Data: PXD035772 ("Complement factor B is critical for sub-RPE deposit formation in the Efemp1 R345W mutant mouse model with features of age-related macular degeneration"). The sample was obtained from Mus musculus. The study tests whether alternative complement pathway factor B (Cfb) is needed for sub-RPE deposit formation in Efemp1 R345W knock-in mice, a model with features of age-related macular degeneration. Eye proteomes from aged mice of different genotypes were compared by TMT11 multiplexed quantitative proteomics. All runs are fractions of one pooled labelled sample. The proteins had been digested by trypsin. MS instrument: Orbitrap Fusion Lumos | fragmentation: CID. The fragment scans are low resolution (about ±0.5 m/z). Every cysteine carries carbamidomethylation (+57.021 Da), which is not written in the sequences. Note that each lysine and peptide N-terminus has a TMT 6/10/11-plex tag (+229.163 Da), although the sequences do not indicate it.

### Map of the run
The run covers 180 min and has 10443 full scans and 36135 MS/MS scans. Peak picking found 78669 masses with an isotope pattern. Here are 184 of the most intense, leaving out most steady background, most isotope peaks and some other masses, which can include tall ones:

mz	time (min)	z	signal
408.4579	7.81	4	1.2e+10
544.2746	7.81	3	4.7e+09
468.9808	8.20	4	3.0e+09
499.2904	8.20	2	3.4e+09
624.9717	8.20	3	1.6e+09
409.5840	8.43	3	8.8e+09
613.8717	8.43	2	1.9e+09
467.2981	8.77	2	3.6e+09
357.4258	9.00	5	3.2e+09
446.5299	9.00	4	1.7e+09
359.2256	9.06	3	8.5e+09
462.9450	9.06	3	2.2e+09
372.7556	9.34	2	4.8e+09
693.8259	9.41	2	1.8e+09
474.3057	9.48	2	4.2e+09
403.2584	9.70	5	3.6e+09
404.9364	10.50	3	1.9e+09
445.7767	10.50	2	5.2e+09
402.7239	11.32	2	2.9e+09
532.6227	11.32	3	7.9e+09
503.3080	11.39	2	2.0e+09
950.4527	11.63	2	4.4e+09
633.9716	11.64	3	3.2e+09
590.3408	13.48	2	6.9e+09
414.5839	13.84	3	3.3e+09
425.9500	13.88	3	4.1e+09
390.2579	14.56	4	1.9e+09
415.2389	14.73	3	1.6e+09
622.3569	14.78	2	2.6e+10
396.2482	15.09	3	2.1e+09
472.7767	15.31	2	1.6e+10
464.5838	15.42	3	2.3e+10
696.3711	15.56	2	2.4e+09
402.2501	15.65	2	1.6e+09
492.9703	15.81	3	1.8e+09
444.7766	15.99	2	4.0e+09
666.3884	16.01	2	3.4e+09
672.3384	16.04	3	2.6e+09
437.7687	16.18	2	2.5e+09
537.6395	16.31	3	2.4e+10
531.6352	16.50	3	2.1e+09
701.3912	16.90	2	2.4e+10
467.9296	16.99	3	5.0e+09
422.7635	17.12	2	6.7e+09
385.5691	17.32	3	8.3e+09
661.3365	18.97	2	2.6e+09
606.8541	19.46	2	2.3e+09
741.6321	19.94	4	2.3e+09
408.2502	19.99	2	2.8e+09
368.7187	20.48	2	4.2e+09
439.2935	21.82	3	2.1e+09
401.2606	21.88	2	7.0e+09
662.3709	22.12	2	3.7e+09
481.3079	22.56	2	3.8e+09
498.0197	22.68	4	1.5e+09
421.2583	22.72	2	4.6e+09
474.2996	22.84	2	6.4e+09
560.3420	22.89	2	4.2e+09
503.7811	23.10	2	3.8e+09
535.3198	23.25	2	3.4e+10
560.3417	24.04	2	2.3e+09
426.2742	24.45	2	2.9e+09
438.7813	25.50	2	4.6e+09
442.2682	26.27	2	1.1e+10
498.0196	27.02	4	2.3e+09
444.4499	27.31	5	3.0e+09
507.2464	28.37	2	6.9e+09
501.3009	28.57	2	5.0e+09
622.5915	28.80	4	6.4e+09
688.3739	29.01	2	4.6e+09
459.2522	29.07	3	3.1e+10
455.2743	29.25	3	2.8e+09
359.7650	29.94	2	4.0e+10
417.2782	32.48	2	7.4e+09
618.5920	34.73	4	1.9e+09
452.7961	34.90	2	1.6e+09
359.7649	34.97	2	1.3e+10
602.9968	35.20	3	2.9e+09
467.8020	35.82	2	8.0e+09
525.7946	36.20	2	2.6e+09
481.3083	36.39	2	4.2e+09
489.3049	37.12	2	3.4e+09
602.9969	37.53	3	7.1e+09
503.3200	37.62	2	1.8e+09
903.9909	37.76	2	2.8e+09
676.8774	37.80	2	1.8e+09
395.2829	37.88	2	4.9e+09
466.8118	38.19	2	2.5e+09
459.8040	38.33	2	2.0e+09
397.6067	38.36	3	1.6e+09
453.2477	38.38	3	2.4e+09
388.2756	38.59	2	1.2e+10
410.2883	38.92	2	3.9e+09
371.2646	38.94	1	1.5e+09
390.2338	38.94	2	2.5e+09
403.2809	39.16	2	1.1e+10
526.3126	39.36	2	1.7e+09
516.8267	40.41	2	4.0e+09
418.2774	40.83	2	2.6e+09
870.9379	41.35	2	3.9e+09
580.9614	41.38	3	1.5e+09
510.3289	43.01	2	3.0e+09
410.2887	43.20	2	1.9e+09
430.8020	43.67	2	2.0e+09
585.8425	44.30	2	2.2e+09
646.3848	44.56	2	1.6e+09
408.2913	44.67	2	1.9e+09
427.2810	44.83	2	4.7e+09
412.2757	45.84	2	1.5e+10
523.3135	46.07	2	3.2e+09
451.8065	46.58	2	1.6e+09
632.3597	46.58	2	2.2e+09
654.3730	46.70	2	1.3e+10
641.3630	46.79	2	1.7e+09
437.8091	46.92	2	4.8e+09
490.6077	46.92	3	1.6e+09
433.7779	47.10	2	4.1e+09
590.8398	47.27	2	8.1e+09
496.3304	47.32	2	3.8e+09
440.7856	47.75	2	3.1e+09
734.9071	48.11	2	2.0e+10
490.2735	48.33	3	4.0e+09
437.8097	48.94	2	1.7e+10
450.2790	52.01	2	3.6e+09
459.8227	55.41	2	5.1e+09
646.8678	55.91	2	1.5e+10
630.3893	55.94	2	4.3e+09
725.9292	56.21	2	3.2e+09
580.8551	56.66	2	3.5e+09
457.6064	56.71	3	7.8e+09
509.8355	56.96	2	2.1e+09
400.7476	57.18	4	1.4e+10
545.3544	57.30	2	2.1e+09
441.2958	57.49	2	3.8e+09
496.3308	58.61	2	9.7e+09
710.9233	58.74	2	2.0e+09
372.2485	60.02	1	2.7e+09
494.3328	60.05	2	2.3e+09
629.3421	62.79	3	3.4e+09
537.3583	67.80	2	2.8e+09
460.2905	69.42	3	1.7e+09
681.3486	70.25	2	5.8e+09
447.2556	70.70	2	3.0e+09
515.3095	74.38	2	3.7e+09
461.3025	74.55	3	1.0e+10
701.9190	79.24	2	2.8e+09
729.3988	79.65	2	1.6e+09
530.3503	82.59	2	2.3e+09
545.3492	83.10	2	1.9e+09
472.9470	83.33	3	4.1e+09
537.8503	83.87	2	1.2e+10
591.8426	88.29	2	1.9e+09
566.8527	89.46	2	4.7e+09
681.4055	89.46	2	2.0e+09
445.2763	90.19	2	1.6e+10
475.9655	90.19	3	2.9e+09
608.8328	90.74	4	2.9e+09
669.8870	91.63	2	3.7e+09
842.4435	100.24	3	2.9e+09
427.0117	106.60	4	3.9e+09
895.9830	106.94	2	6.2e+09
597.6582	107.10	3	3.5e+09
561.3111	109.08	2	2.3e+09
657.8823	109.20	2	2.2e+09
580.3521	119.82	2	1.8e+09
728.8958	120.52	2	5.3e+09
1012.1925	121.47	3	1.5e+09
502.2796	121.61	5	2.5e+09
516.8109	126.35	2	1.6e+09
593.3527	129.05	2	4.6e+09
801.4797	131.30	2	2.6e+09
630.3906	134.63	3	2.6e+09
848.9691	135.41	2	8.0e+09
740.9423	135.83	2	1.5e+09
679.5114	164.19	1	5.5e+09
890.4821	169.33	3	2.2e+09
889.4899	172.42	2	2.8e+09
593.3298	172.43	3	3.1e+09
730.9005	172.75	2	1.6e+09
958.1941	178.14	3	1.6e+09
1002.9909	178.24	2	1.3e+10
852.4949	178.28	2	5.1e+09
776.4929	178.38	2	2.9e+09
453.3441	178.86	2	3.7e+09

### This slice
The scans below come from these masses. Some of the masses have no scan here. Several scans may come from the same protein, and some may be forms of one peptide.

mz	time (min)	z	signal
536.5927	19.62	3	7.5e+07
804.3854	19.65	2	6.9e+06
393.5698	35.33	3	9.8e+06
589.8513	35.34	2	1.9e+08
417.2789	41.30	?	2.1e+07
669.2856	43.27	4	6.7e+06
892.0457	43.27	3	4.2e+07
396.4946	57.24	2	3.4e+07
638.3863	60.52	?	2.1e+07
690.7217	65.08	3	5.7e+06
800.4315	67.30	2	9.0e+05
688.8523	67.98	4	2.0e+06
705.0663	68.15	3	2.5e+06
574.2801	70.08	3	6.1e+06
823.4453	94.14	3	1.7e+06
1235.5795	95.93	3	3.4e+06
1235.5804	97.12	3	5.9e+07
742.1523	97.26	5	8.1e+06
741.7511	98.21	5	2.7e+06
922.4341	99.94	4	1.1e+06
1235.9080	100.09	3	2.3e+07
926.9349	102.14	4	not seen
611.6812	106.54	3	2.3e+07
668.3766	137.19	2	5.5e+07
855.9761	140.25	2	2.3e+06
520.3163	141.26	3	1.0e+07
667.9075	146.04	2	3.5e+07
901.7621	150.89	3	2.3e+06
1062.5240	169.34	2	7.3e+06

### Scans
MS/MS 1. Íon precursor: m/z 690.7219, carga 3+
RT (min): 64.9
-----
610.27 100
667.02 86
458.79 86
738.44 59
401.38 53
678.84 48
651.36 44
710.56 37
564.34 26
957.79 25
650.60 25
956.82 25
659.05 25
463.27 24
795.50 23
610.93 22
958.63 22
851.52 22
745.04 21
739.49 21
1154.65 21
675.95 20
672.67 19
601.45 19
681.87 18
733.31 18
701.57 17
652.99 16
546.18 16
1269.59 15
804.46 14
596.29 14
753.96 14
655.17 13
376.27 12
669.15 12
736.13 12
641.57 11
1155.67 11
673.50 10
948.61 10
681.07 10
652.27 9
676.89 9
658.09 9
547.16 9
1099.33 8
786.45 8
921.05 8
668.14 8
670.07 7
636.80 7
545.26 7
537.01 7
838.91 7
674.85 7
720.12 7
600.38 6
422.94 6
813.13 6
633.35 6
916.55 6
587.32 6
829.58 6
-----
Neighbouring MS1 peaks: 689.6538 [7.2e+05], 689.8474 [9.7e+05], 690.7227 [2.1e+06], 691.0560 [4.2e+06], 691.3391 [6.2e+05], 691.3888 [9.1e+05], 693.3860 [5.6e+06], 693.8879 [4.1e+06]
Best hit: KVDDSSELSSTSK, probability 99%
Matched peaks:
y1+	376.27
b3++	401.38
b4++	458.79
y2+	463.27
b6-H2O++	537.01
y3+	564.34
b1+	587.32
b7-H2O++	601.45
b7++	610.27
y4-H2O+	633.35
y4+	651.36
y4+ isotope	652.27
b8-H2O++	658.09
b8++	667.02
b9-H2O++	701.57
b9++	710.56
y5+	738.44
y5+ isotope	739.49
b10-H2O++	745.04
b10++	753.96
b11-H2O++	795.50
b11++	804.46
b12-H2O++	838.91
y6+	851.52
b4+	916.55
y9+	1154.65
y9+ isotope	1155.67
y10+	1269.59

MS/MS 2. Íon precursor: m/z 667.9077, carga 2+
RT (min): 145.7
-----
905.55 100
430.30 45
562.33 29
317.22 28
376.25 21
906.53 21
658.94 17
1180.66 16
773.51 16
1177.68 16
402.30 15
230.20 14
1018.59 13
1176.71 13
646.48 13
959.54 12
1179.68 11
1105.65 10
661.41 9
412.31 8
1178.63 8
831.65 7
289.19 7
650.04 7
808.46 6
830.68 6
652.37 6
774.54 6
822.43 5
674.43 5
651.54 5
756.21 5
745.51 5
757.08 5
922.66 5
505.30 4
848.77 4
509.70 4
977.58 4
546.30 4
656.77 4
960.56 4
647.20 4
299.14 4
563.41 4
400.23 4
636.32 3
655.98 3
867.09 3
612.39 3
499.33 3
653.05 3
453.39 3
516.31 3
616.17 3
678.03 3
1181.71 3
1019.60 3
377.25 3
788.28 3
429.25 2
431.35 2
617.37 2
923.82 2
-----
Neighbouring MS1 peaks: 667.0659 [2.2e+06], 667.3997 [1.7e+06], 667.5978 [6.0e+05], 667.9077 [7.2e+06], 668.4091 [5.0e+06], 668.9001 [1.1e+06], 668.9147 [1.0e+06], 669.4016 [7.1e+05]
Best hit: SLPFVGEK, probability 99%
Matched peaks:
a1+	289.19
b1+	317.22
y1+	376.25
y1+ isotope	377.25
a2+	402.30
b2-H2O+	412.31
b2+	430.30
b2+ isotope	431.35
y6++	453.39
a3+	499.33
y2+	505.30
y3+	562.33
y3+ isotope	563.41
precursor-H2O++	658.94
y4+	661.41
b4+	674.43
a5+	745.51
b5+	773.51
b5+ isotope	774.54
y5+	808.46
y6+	905.55
y6+ isotope	906.53
b7+	959.54
b7+ isotope	960.56
y7+	1018.59
y7+ isotope	1019.60

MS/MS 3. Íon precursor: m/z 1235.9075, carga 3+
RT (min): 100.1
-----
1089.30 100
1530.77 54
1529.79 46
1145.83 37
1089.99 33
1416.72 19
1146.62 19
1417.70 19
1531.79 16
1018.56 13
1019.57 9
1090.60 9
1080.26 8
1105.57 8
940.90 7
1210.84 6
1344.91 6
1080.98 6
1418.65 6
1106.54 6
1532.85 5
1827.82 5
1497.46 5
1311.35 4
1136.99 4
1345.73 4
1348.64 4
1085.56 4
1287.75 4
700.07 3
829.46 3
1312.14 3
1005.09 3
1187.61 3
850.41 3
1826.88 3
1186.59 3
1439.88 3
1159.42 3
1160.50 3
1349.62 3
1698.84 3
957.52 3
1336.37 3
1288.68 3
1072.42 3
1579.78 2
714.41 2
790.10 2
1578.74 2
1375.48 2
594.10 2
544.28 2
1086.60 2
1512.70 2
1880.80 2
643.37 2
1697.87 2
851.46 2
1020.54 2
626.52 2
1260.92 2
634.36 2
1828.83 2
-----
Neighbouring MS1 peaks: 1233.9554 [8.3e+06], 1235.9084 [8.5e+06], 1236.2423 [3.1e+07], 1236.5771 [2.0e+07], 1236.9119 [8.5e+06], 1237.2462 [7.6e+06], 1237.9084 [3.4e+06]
Best hit: QADVADQQTTELPAENGETEN[+0.9840]QSPASEEEK via the M+1 peak, probability 65%; QADVADQQTTELPAENGETENQ[+0.9840]SPASEEEK via the M+1 peak, probability 15%; QADVADQQTTELPAEN[+0.9840]GETENQSPASEEEK via the M+1 peak, probability 5%
Matched peaks for the leading candidate:
b3+	544.28
y3+	634.36
b4+	643.37
b5+	714.41
y12++	790.10
b6+	829.46
y5+	850.41
y5+ isotope	851.46
b7+	957.52
y7+	1018.56
y7+ isotope	1019.57
b8+	1085.56
b8+ isotope	1086.60
y8+	1105.57
y8+ isotope	1106.54
b9+	1186.59
b10+	1287.75
b10+ isotope	1288.68
y10+	1348.64
y10+ isotope	1349.62
b11+	1416.72
b11+ isotope	1417.70
b12-NH3+	1512.70
b12+	1529.79
b12+ isotope	1530.77
y12+	1578.74
y12+ isotope	1579.78
b14+	1697.87
b15+	1826.88

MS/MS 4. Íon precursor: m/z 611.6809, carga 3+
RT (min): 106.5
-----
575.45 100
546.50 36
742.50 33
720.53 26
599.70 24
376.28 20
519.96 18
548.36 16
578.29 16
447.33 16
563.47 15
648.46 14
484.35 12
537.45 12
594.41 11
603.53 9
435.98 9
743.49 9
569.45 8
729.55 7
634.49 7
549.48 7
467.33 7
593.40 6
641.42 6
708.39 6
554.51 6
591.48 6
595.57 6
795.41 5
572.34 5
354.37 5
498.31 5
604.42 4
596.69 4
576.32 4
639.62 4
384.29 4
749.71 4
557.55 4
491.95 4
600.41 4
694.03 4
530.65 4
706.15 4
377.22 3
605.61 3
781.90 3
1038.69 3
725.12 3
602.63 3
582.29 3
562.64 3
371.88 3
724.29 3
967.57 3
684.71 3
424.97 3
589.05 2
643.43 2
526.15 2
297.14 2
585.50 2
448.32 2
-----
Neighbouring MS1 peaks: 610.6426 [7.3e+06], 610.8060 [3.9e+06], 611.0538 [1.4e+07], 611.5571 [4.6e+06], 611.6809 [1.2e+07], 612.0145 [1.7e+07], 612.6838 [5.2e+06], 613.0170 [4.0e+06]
Best hit: ANLLTPQASCTAK, probability 99%
Matched peaks:
y1+	376.28
y1+ isotope	377.22
y2+	447.33
y2+ isotope	448.32
b7++	484.35
b8++	519.96
y8-H2O++	537.45
y8++	546.50
y3+	548.36
y3+ isotope	549.48
b9++	563.47
b4+	641.42
y4+	708.39
b12-H2O++	720.53
b5+	742.50
b5+ isotope	743.49
y5+	795.41
b7+	967.57
b8+	1038.69

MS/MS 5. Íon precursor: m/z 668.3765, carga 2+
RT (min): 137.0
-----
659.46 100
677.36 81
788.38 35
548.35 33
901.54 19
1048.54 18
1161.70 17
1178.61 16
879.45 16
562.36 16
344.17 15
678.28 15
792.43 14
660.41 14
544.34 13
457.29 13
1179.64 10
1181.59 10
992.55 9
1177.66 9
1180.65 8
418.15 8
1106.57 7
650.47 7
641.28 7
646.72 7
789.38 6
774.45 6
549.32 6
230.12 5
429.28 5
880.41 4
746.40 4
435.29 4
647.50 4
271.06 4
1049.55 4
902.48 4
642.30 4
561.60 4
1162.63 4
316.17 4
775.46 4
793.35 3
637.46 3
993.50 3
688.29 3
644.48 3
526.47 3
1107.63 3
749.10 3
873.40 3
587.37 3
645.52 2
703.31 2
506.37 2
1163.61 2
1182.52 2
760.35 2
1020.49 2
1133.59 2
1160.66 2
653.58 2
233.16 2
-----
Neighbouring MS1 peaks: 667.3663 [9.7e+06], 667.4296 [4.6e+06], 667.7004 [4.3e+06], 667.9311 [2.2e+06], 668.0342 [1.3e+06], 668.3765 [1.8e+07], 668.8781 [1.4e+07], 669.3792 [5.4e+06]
Best hit: NLSDEIFLR, probability 99%
Matched peaks:
a1+	316.17
b1+	344.17
y3-NH3+	418.15
a2+	429.28
y3+	435.29
b2+	457.29
b3+	544.34
y4+	548.35
y4+ isotope	549.32
b4-H2O+	641.28
precursor-H2O++	659.46
y5+	677.36
y5+ isotope	678.28
y6-H2O+	774.45
b5+	788.38
b5+ isotope	789.38
y6+	792.43
y6+ isotope	793.35
y7+	879.45
y7+ isotope	880.41
b6+	901.54
b6+ isotope	902.48
y8+	992.55
y8+ isotope	993.50
b7+	1048.54
b7+ isotope	1049.55
b8+	1161.70
b8+ isotope	1162.63

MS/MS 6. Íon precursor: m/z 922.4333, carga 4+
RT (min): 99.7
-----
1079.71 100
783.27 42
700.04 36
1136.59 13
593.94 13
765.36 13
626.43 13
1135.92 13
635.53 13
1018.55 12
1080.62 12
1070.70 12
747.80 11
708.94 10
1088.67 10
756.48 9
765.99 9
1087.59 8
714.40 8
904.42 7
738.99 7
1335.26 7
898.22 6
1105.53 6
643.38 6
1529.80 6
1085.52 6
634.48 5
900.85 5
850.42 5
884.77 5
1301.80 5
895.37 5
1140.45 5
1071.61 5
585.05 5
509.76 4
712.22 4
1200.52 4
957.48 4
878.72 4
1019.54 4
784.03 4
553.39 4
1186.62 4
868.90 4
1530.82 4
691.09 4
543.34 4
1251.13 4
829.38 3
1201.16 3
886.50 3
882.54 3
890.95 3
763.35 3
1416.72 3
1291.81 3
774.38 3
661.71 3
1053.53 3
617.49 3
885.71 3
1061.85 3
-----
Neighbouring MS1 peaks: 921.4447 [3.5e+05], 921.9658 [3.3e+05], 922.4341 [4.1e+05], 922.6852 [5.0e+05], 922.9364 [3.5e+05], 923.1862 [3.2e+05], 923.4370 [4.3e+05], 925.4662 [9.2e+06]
Best hit: QADVADQQTTELPAEN[-17.0265]GETENQSPASEEEK, probability 50%; QADVADQQTTELPAENGETEN[-17.0265]QSPASEEEK, probability 20%
The fragments leave the site open.
Matched peaks for the leading candidate:
b9++	593.94
b4-NH3+	626.43
y3+	634.48
b4+	643.38
b11-H2O++	700.04
b11++	708.94
b5+	714.40
y4+	763.35
b12++	765.36
b6+	829.38
y5+	850.42
y6-NH3+	904.42
b7+	957.48
y7+	1018.55
y7+ isotope	1019.54
y18-H2O++	1070.70
y18++	1079.71
b8+	1085.52
y8-H2O+	1087.59
y8-NH3+	1088.67
y8+	1105.53
y19++	1135.92
b9+	1186.62
y20++	1200.52
y21++	1251.13
b22++	1291.81
y22++	1301.80
b23++	1335.26
b11+	1416.72
b12+	1529.80
b12+ isotope	1530.82

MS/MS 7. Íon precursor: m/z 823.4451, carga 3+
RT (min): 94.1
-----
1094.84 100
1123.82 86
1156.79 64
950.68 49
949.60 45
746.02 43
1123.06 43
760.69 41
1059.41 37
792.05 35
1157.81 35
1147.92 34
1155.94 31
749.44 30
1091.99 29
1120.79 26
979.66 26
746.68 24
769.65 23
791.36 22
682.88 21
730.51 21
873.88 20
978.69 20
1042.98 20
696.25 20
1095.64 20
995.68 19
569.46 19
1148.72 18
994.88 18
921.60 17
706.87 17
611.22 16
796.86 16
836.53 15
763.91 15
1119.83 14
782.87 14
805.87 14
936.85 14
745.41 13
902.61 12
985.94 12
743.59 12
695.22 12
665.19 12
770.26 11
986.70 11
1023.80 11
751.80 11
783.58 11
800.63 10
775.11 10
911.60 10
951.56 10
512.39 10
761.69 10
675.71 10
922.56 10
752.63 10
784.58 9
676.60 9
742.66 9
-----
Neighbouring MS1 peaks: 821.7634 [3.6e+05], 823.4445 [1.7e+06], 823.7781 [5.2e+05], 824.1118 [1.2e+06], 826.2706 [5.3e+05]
Best hit: GPQGPP[+15.9949]GLP[+15.9949]GPAGPVGAP[+15.9949]GLRGER, probability 30%
Matched peaks:
b3+	512.39
b4+	569.46
y14++	675.71
y16++	760.69
y7+	800.63
b7+	836.53
b8+	949.60
y20++	950.68
y22++	1042.98
b23++	1147.92

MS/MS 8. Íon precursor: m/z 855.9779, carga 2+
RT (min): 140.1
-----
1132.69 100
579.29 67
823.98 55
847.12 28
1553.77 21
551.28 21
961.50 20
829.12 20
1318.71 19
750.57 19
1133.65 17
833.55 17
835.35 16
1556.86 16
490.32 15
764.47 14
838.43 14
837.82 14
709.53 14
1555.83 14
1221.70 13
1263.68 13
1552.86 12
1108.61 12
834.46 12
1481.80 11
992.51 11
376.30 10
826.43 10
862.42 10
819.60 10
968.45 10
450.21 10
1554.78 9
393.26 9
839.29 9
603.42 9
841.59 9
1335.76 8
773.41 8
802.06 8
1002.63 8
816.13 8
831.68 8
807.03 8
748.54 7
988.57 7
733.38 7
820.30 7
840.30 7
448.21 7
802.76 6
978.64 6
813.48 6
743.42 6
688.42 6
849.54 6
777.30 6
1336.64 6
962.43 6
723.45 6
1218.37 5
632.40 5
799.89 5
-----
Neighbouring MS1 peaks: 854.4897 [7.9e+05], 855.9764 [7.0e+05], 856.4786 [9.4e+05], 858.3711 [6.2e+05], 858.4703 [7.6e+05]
Best hit: YGEPGEVFINK, probability 99%
Matched peaks:
y1+	376.30
b1+	393.26
b2+	450.21
y2+	490.32
a3+	551.28
b3+	579.29
y3+	603.42
b5+	733.38
y4+	750.57
precursor-H2O++	847.12
y5+	849.54
b6+	862.42
b7+	961.50
b7+ isotope	962.43
y6+	978.64
b8+	1108.61
y8+	1132.69
y8+ isotope	1133.65
b9+	1221.70
y10+	1318.71
b10+	1335.76
b10+ isotope	1336.64

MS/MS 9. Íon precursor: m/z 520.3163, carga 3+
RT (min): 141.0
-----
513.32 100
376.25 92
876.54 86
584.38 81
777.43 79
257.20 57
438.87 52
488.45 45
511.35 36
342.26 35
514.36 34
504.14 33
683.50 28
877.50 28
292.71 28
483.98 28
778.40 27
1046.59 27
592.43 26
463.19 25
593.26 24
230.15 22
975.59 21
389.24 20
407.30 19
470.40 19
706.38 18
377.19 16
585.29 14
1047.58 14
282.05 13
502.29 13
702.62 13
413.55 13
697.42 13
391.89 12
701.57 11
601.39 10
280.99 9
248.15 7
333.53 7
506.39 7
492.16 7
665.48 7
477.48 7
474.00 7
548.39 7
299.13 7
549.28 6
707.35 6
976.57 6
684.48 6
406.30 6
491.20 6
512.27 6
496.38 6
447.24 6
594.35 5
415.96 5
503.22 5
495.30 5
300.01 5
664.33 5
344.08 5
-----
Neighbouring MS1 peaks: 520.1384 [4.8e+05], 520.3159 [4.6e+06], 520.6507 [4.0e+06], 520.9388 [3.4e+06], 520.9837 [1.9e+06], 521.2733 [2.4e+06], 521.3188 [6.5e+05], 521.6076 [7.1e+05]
Best hit: FTDLAVVAHK, probability 99%
Matched peaks:
y2++	257.20
y3++	292.71
y4++	342.26
y1+	376.25
b5++	389.24
y5++	391.89
b6++	438.87
y7++	483.98
b7++	488.45
y2-H2O+	495.30
y2-NH3+	496.38
y2+	513.32
y2+ isotope	514.36
y3+	584.38
y3+ isotope	585.29
y4-H2O+	665.48
y4+	683.50
y4+ isotope	684.48
b4+	706.38
b4+ isotope	707.35
b5+	777.43
b5+ isotope	778.40
b6+	876.54
b6+ isotope	877.50
b7+	975.59
b7+ isotope	976.57
b8+	1046.59
b8+ isotope	1047.58

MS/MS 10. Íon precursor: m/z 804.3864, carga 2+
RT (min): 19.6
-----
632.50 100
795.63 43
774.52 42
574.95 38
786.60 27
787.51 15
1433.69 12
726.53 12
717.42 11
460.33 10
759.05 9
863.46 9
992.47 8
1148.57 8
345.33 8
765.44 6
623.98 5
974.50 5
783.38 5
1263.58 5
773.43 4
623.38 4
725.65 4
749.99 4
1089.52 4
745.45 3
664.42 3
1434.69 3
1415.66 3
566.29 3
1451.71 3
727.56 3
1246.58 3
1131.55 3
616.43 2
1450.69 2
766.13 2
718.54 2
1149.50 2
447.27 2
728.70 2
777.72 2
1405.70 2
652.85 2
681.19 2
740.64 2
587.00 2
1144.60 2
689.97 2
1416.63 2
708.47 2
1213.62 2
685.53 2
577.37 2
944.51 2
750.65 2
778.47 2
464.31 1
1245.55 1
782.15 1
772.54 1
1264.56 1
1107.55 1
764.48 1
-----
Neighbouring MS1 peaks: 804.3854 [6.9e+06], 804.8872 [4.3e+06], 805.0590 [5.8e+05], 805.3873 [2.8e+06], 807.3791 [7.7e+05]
Best hit: DDREAQSICER, probability 99%
Matched peaks:
b1+	345.33
b2+	460.33
y9++	574.95
b3+	616.43
y10-H2O++	623.38
y10++	632.50
y5+	664.42
a4+	717.42
b4+	745.45
precursor-H2O++	795.63
y7+	863.46
b6+	944.51
y8-H2O+	974.50
y8+	992.47
y9-NH3+	1131.55
b8+	1144.60
y9+	1148.57
y9+ isotope	1149.50
y10-NH3+	1246.58
y10+	1263.58
y10+ isotope	1264.56
b10-H2O+	1415.66
b10+	1433.69
b10+ isotope	1434.69

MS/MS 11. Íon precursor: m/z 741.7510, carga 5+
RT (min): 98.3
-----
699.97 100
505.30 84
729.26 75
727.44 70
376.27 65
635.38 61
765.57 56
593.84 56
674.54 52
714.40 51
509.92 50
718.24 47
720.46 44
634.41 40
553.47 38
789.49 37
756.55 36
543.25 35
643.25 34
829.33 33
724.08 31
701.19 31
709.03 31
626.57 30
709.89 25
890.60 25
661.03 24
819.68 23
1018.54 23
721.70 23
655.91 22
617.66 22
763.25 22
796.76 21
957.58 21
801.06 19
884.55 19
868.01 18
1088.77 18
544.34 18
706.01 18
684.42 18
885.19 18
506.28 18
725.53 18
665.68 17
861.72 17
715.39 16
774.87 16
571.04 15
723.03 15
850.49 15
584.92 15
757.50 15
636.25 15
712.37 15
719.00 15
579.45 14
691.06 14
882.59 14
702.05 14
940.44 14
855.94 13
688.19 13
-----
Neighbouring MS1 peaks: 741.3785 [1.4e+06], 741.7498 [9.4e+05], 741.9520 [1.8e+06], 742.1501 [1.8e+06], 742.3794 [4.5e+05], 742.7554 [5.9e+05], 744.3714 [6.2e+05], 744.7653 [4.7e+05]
Best hit: QADVADQQTTELPAEN[+0.9840]GETENQSPASEEEK, probability 75%; QADVADQQTTELPAENGETEN[+0.9840]QSPASEEEK, probability 10%
Matched peaks for the leading candidate:
y1+	376.27
y2+	505.30
y2+ isotope	506.28
y7++	509.92
y8++	553.47
y3+	634.41
b4+	643.25
y10++	674.54
b5+	714.40
b5+ isotope	715.39
y4+	763.25
y12++	789.49
b6+	829.33
y5+	850.49
y14++	882.59
b7+	957.58
y7+	1018.54
y18++	1088.77

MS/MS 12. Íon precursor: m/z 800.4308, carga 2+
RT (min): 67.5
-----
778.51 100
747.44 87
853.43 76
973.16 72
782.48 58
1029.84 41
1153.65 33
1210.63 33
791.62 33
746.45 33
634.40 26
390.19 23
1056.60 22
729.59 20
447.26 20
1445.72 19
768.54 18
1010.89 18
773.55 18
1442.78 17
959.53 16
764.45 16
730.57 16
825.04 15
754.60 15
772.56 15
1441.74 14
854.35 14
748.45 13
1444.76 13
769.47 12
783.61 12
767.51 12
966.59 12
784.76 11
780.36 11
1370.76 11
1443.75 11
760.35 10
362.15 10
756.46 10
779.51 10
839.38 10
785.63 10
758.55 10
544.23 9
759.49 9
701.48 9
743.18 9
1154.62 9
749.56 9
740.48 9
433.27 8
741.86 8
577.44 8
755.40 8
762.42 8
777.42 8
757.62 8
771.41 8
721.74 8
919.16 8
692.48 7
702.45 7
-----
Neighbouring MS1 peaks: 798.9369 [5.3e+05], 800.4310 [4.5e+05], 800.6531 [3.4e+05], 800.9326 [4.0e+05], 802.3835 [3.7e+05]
Best hit: CGPPPDISNGK, probability 99%
Matched peaks:
a1+	362.15
b1+	390.19
y2+	433.27
b2+	447.26
b3+	544.23
y9++	577.44
y4+	634.40
y5+	747.44
y5+ isotope	748.45
precursor-H2O++	791.62
b6+	853.43
b6+ isotope	854.35
y7+	959.53
b7+	966.59
y8+	1056.60
y9+	1153.65
y9+ isotope	1154.62
y10+	1210.63

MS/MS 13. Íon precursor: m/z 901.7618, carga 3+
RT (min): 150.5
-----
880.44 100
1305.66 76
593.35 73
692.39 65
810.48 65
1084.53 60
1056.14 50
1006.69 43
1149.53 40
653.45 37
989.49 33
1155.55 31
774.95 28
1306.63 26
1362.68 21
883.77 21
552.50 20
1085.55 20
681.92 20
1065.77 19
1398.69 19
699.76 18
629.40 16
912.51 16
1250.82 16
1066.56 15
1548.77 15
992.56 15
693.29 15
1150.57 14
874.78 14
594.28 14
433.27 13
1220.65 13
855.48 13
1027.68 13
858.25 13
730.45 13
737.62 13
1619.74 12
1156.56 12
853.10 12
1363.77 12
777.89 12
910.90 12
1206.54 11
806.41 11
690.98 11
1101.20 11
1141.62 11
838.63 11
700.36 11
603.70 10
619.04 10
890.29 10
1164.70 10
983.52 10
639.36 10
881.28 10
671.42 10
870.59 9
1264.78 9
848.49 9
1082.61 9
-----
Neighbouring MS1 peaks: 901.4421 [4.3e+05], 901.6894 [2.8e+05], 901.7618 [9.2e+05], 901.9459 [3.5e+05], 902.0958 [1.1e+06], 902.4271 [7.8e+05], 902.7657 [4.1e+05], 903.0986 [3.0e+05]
Best hit: QGDVTCVCGVGWAGDGYVCGK, probability 99%
Matched peaks:
y2+	433.27
y3+	593.35
y3+ isotope	594.28
b4+	629.40
b10++	653.45
y10++	671.42
b11++	681.92
y11-H2O++	690.98
y4+	692.39
y4+ isotope	693.29
y11++	699.76
b5+	730.45
b12++	774.95
y13++	777.89
b13++	810.48
y5+	855.48
y14++	858.25
y6+	912.51
b7+	989.49
b17++	1006.69
b18++	1056.14
y8+	1084.53
y8+ isotope	1085.55
b8+	1149.53
b8+ isotope	1150.57
y9+	1155.55
y9+ isotope	1156.56
b20++ or y20-H2O++	1164.70
b9+	1206.54
b10+	1305.66
b10+ isotope	1306.63
b11+	1362.68
b11+ isotope	1363.77
y11+	1398.69
b12+	1548.77
b13+	1619.74

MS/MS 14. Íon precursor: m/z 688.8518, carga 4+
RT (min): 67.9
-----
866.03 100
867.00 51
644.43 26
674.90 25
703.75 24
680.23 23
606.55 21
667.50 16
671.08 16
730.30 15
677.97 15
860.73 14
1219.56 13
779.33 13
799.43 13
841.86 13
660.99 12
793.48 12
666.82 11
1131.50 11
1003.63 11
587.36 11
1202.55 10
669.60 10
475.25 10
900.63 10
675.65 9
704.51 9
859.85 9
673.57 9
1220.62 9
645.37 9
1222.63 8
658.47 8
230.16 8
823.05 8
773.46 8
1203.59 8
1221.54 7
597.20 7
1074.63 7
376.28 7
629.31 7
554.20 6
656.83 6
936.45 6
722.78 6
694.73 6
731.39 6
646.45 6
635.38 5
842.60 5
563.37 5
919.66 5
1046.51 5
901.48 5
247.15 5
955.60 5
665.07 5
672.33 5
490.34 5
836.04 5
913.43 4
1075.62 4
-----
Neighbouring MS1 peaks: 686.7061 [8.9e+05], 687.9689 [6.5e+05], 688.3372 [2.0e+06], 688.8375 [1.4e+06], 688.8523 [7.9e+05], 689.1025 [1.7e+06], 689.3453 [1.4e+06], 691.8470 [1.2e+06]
Best hit: GMGPGTPAGYGR[+14.0157]GREEYEGPNK, probability 50%; GMGPGTPAGYGRGR[+14.0157]EEYEGPNK, probability 25%; GMGPGTPAGYGRGREE[+14.0157]YEGPNK, probability 5%; GMGPGTPAGYGRGRE[+14.0157]EYEGPNK, probability 5%
The fragments leave the site open.
Matched peaks for the leading candidate:
y1+	376.28
b3+	475.25
y2+	490.34
b4-H2O+	554.20
y3+	587.36
b16+++	606.55
b5+	629.31
y4+	644.43
y4+ isotope	645.37
b17+++	660.99
b12++	673.57
b6+	730.30
b6+ isotope	731.39
y5+	773.46
y20+++	779.33
a7+	799.43
y6+	936.45
b9+	955.60
b19-H2O++	1074.63

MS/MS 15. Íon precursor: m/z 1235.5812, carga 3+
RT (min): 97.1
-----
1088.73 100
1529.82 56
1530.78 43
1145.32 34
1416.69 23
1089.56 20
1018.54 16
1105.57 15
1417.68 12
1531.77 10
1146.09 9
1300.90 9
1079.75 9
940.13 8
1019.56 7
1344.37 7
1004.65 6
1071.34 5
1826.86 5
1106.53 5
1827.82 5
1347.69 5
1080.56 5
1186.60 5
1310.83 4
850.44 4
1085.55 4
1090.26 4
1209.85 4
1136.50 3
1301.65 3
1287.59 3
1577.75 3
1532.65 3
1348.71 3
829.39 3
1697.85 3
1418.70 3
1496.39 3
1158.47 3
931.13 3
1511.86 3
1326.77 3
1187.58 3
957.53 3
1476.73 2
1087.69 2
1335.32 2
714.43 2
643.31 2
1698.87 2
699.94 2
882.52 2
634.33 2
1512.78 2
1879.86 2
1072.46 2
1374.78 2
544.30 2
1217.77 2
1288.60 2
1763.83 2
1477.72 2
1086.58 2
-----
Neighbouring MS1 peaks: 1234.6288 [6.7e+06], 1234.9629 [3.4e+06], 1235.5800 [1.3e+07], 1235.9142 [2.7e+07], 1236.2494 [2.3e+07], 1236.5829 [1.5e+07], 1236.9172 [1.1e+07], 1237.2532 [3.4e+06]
Best hit: QADVADQQTTELPAEN[+0.9840]GETENQSPASEEEK, probability 90%
Matched peaks:
b3+	544.30
y3+	634.33
b4+	643.31
b5+	714.43
b6+	829.39
y5+	850.44
y15++	940.13
b7+	957.53
y16++	1004.65
y7+	1018.54
y7+ isotope	1019.56
y18-H2O++	1079.75
b8+	1085.55
b8+ isotope	1086.58
y18++	1088.73
y8+	1105.57
y8+ isotope	1106.53
y19++	1145.32
b9+	1186.60
b9+ isotope	1187.58
y20++	1209.85
b10+	1287.59
b10+ isotope	1288.60
b22++	1300.90
y22++	1310.83
b23++	1344.37
y10+	1347.69
y10+ isotope	1348.71
b11+	1416.69
b11+ isotope	1417.68
y11+	1476.73
y11+ isotope	1477.72
y25++	1496.39
b12-H2O+	1511.86
b12+	1529.82
b12+ isotope	1530.78
y12+	1577.75
b14+	1697.85
b14+ isotope	1698.87
y14+	1763.83
b15+	1826.86
b15+ isotope	1827.82

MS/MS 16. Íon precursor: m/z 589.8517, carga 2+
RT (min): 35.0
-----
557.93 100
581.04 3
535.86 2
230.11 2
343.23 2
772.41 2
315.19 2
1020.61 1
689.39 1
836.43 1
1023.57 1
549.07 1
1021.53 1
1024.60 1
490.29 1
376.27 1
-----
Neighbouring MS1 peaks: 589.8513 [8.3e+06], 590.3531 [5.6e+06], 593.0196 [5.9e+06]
Best hit: LMSGANK, probability 90%
Matched peaks:
b1+	343.23
y1+	376.27
y2+	490.29
precursor-H2O++	581.04
b5+	689.39

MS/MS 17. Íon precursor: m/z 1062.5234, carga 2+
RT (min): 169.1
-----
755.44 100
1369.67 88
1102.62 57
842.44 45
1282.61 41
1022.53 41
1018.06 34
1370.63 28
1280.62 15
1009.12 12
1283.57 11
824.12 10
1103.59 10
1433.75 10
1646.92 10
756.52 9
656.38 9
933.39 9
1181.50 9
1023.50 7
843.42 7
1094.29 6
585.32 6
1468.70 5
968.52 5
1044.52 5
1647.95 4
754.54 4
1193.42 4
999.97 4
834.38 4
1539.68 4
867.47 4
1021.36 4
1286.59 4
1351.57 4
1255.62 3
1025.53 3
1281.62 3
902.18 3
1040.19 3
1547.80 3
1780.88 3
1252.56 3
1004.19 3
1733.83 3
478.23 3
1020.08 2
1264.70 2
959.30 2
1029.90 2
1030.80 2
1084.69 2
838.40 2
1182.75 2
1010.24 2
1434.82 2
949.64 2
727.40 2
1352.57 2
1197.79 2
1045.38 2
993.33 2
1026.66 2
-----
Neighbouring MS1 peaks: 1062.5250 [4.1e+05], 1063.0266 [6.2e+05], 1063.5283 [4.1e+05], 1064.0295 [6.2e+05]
Best hit: GGPGSAVSPYPSFNVSSDVA, probability 99%
Matched peaks:
y5+	478.23
b5+	585.32
b6+	656.38
a7+	727.40
b7+	755.44
b7+ isotope	756.52
y8+	838.40
b8+	842.44
b8+ isotope	843.42
y10+	1022.53
y10+ isotope	1023.50
b10-H2O+	1084.69
b10+	1102.62
b10+ isotope	1103.59
b11-H2O+	1181.50
y12-H2O+	1264.70
y12+	1282.61
y12+ isotope	1283.57
b12+	1286.59
y13-H2O+	1351.57
y13+	1369.67
y13+ isotope	1370.63
b13+	1433.75
b13+ isotope	1434.82
y14+	1468.70
y15+	1539.68
b14+	1547.80
b15+	1646.92
b15+ isotope	1647.95
b16+	1733.83
y18+	1780.88

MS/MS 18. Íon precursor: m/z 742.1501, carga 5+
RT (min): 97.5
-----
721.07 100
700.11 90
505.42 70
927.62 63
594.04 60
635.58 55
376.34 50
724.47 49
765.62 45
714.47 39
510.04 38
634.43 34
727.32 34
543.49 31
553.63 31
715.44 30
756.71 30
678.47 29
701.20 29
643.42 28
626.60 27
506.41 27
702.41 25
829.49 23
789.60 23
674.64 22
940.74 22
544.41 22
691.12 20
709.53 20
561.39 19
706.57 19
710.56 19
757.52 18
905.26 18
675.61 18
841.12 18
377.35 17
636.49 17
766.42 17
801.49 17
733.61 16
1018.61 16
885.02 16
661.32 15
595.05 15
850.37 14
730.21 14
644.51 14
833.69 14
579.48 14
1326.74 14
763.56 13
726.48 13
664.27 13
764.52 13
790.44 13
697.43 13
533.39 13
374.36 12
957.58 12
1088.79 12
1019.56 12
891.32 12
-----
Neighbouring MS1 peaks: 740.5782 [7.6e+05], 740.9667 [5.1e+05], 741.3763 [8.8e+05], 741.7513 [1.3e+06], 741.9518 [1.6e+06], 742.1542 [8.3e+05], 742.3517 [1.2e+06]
Best hit: QADVADQQTTELPAEN[+0.9840]GETENQSPASEEEK via the M+2 peak, probability 65%; QADVADQQTTELPAENGETEN[+0.9840]QSPASEEEK via the M+2 peak, probability 15%
Matched peaks for the leading candidate:
y1+	376.34
y1+ isotope	377.35
y2+	505.42
y2+ isotope	506.41
y7++	510.04
b8++	543.49
y8++	553.63
b9++	594.04
y3+	634.43
b4+	643.42
b4+ isotope	644.51
b5-NH3+	697.43
b5+	714.47
y4+	763.56
b12++	765.62
y12++	789.60
a6+	801.49
b6+	829.49
y5+	850.37
b7+	957.58
y7+	1018.61
y7+ isotope	1019.56
y18++	1088.79

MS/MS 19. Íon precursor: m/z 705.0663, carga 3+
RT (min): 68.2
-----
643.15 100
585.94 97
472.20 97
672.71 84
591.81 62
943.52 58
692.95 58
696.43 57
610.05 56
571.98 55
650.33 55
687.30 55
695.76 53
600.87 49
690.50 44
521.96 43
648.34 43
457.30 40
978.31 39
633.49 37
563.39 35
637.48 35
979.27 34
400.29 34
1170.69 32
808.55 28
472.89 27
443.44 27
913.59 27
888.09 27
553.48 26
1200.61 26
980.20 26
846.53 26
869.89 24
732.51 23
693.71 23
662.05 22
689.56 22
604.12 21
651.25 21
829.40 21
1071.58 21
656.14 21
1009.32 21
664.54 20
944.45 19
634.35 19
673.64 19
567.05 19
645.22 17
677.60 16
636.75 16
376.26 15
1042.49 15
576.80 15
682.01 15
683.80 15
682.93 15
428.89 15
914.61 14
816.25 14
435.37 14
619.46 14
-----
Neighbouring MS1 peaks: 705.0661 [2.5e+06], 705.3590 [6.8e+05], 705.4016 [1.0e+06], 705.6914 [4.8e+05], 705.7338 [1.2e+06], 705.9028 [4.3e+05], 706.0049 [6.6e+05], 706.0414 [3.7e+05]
Best hit: KQPTPCPPVGCGK, probability 99%
Matched peaks:
y1+	376.26
b4++	457.30
y7++	472.20
b6-H2O++	576.80
b6++	585.94
y9++	600.87
y4+	650.33
a2+	687.30
y6+	846.53
b12++	869.89
b4+	913.59
b4+ isotope	914.61
y7+	943.52
y7+ isotope	944.45
b6+	1170.69
y9+	1200.61

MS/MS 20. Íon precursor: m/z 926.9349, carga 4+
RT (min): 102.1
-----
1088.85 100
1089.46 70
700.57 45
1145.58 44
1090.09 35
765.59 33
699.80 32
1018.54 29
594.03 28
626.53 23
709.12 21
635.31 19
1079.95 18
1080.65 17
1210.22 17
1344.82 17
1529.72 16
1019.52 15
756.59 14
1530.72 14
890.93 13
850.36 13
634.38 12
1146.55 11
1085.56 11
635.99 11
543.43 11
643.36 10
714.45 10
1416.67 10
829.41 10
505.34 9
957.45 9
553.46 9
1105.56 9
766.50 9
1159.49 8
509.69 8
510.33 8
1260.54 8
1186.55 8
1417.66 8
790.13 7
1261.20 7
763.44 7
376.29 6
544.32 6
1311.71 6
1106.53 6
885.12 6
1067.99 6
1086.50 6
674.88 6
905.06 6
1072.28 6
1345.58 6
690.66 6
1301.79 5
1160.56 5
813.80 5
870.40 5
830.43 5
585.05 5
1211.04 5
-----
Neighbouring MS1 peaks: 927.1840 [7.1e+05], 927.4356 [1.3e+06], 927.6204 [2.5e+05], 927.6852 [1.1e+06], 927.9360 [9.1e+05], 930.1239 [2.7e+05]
The same neutral mass as scan 15, at another charge, but 5 min later. Recurring here: that scan's b9+, b11+, b12+, y3+, y5+, y7+, y8+ and y18++.
Best hit: QADVADQQTTELPAEN[+0.9840]GETENQSPASEEEK, probability 55%; QADVADQQTTELPAENGETEN[+0.9840]QSPASEEEK, probability 25%; QADVADQQTTELPAENGETENQ[+0.9840]SPASEEEK, probability 10%
The fragments leave the site open.
Matched peaks for the leading candidate:
y1+	376.29
y2+	505.34
y7++	509.69
b8++	543.43
y8++	553.46
b9++	594.03
y3+	634.38
b4+	643.36
b5+	714.45
y4+	763.44
b12++	765.59
b6+	829.41
b6+ isotope	830.43
y5+	850.36
b15-H2O++	905.06
b7+	957.45
y7+	1018.54
y7+ isotope	1019.52
y18-NH3++ or y18-H2O++	1079.95
b8+	1085.56
b8+ isotope	1086.50
y18++	1088.85
y8+	1105.56
y8+ isotope	1106.53
b9+	1186.55
y21++	1260.54
y22-H2O++	1301.79
b11+	1416.67
b11+ isotope	1417.66
b12+	1529.72
b12+ isotope	1530.72

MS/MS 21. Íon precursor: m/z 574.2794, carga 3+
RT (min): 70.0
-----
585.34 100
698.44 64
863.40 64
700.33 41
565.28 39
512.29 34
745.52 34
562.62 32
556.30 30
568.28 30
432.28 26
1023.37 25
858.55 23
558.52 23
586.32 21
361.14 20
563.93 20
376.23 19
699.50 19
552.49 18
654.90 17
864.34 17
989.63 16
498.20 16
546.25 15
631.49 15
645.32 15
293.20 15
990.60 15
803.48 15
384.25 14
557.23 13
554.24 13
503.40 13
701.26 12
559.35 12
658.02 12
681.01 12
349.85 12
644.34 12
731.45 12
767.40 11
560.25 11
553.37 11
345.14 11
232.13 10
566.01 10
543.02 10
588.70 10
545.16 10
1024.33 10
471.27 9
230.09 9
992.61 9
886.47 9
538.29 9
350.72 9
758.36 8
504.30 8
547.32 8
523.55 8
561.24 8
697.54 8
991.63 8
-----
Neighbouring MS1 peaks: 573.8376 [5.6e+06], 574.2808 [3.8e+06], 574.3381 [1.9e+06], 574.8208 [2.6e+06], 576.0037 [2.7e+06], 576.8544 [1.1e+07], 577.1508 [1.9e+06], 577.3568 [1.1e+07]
Best hit: ALGNICYDSHEGR, probability 99%
Matched peaks:
y2+	232.13
y5++ or b4++	293.20
y3+	361.14
y7++	432.28
b3+	471.27
y4+	498.20
y8++	512.29
b4+ or y5+	585.34
b10++	681.01
b5+	698.44
b5+ isotope	699.50
y6+	700.33
y6+ isotope	701.26
b11++	745.52
b6+	858.55
y7+	863.40
y7+ isotope	864.34
y8+	1023.37
y8+ isotope	1024.33

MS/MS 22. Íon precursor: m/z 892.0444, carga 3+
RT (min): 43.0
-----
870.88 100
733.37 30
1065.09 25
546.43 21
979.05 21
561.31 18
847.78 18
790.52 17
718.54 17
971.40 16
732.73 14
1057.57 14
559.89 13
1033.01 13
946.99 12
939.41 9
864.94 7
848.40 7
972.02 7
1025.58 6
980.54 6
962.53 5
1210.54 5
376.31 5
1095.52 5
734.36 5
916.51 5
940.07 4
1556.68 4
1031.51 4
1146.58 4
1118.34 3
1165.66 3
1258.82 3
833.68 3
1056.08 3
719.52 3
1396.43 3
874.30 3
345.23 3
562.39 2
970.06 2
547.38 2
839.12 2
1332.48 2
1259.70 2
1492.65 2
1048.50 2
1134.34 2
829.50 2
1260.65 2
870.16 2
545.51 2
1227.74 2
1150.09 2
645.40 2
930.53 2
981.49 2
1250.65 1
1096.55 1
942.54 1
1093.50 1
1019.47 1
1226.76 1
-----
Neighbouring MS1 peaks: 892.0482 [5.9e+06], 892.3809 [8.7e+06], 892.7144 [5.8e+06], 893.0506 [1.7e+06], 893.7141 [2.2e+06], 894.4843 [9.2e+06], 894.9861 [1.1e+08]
Best hit: DTDGDGRGDACDDDM[+15.9949]DGDGIK, probability 99%
Matched peaks:
b1+	345.23
y1+	376.31
y3+	546.43
y3+ isotope	547.38
b9++	559.89
b3+	561.31
b3+ isotope	562.39
y5+	718.54
y5+ isotope	719.52
b12++	732.73
b5+	733.37
b13++ or b6+	790.52
b14++	847.78
y14++	864.94
b16-H2O++	970.06
y16++	971.40
b16++	979.05
y7+	980.54
y7+ isotope	981.49
y18-H2O++	1048.50
b18-H2O++	1056.08
y18++	1057.57
b18++	1065.09
y8+	1095.52
y8+ isotope	1096.55
y20++	1165.66
y9+	1210.54
y12+	1556.68

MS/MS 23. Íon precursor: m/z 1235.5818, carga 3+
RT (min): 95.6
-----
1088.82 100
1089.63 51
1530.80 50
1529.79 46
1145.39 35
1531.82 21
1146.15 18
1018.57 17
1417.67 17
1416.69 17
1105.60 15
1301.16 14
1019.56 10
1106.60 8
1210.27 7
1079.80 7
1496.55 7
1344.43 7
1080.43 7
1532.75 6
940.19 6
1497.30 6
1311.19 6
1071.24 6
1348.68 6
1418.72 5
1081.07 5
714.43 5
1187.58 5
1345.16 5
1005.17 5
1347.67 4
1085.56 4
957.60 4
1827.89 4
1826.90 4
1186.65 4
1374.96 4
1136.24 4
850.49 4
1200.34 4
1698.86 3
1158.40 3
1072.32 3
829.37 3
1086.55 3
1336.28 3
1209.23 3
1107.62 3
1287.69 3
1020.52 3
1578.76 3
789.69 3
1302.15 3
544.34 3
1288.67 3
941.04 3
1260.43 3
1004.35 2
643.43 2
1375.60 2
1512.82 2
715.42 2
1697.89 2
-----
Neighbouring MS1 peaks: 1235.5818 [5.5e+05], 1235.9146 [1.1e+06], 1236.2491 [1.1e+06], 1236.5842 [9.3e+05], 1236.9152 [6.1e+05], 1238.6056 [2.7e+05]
Best hit: QADVADQQTTELPAENGETEN[+0.9840]QSPASEEEK, probability 40%; QADVADQQTTELPAEN[+0.9840]GETENQSPASEEEK, probability 35%; QADVADQQTTELPAENGETENQ[+0.9840]SPASEEEK, probability 20%
The fragments leave the site open.
Matched peaks for the leading candidate:
b3+	544.34
b4+	643.43
b5+	714.43
b5+ isotope	715.42
b6+	829.37
y5+	850.49
y15++	940.19
b7+	957.60
y7+	1018.57
y7+ isotope	1019.56
b8+	1085.56
b8+ isotope	1086.55
y18++	1088.82
y8+	1105.60
y8+ isotope	1106.60
y19++	1145.39
b9+	1186.65
b10+	1287.69
b10+ isotope	1288.67
y10+	1348.68
b11+	1416.69
b11+ isotope	1417.67
b12-NH3+	1512.82
b12+	1529.79
b12+ isotope	1530.80
y12+	1578.76
b14+	1697.89
b15+	1826.90
b15+ isotope	1827.89

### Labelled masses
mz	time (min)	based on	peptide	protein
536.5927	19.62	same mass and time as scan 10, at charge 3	DDREAQSICER	Ap1b1 (or a close relative)
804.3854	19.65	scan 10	DDREAQSICER	Ap1b1 (or a close relative)
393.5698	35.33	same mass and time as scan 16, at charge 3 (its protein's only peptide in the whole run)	LMSGANK	Erich2 (rests on one peptide)
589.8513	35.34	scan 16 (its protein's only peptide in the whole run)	LMSGANK	Erich2 (rests on one peptide)
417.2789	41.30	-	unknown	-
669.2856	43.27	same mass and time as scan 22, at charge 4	DTDGDGRGDACDDDM[+15.9949]DGDGIK	Thbs4
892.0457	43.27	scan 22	DTDGDGRGDACDDDM[+15.9949]DGDGIK	Thbs4
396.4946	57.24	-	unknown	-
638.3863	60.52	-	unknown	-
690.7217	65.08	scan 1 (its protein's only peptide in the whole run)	KVDDSSELSSTSK	Opn1mw (rests on one peptide)
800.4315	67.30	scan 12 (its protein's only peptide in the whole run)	CGPPPDISNGK	C4bpa (rests on one peptide)
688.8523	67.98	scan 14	GMGPGTPAGYGR[+14.0157]GREEYEGPNK (site uncertain)	Sfpq
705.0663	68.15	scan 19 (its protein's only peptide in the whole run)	KQPTPCPPVGCGK	Loricrin (rests on one peptide)
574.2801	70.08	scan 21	ALGNICYDSHEGR	Rap1gds1
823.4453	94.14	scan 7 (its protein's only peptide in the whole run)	GPQGPP[+15.9949]GLP[+15.9949]GPAGPVGAP[+15.9949]GLRGER (only a guess)	Col22a1, if the peptide is right (rests on one peptide)
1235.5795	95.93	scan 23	QADVADQQTTELPAENGETEN[+0.9840]QSPASEEEK (site uncertain)	Hmgn1
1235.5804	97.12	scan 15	QADVADQQTTELPAEN[+0.9840]GETENQSPASEEEK	Hmgn1
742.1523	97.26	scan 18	QADVADQQTTELPAEN[+0.9840]GETENQSPASEEEK via the M+2 peak (uncertain)	Hmgn1, if the peptide is right
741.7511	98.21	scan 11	QADVADQQTTELPAEN[+0.9840]GETENQSPASEEEK (uncertain)	Hmgn1
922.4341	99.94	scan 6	QADVADQQTTELPAEN[-17.0265]GETENQSPASEEEK (only a guess)	Hmgn1, if the peptide is right
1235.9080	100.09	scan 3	QADVADQQTTELPAENGETEN[+0.9840]QSPASEEEK via the M+1 peak (uncertain)	Hmgn1
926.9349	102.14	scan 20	QADVADQQTTELPAEN[+0.9840]GETENQSPASEEEK (site uncertain)	Hmgn1
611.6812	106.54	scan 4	ANLLTPQASCTAK	Rap1gds1
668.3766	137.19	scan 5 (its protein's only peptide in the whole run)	NLSDEIFLR	Gpnmb (rests on one peptide)
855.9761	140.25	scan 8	YGEPGEVFINK	Sfpq
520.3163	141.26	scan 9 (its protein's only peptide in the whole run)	FTDLAVVAHK	Kcnj13 (rests on one peptide)
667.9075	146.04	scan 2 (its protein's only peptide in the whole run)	SLPFVGEK	Ppp3cb (or a close relative) (rests on one peptide)
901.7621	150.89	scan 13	QGDVTCVCGVGWAGDGYVCGK	Thbs4
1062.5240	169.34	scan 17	GGPGSAVSPYPSFNVSSDVA	Anxa1

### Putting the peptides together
- Scans 4 and 21: 2 peptides of Rap1 GTPase-GDP dissociation stimulator 1 (Rap1gds1, E9Q912). These scans cover residues 55-67 and 112-124 of its 607 residues.
- Scans 8 and 14: 2 peptides of Splicing factor, proline- and glutamine-rich (Sfpq, Q8VIJ6). These scans cover residues 312-322 and 674-695 of its 699 residues.
- Scans 13 and 22: 2 peptides of Thrombospondin-4 (Thbs4, Q9Z1T2). These scans cover residues 445-465 and 558-578 of its 963 residues.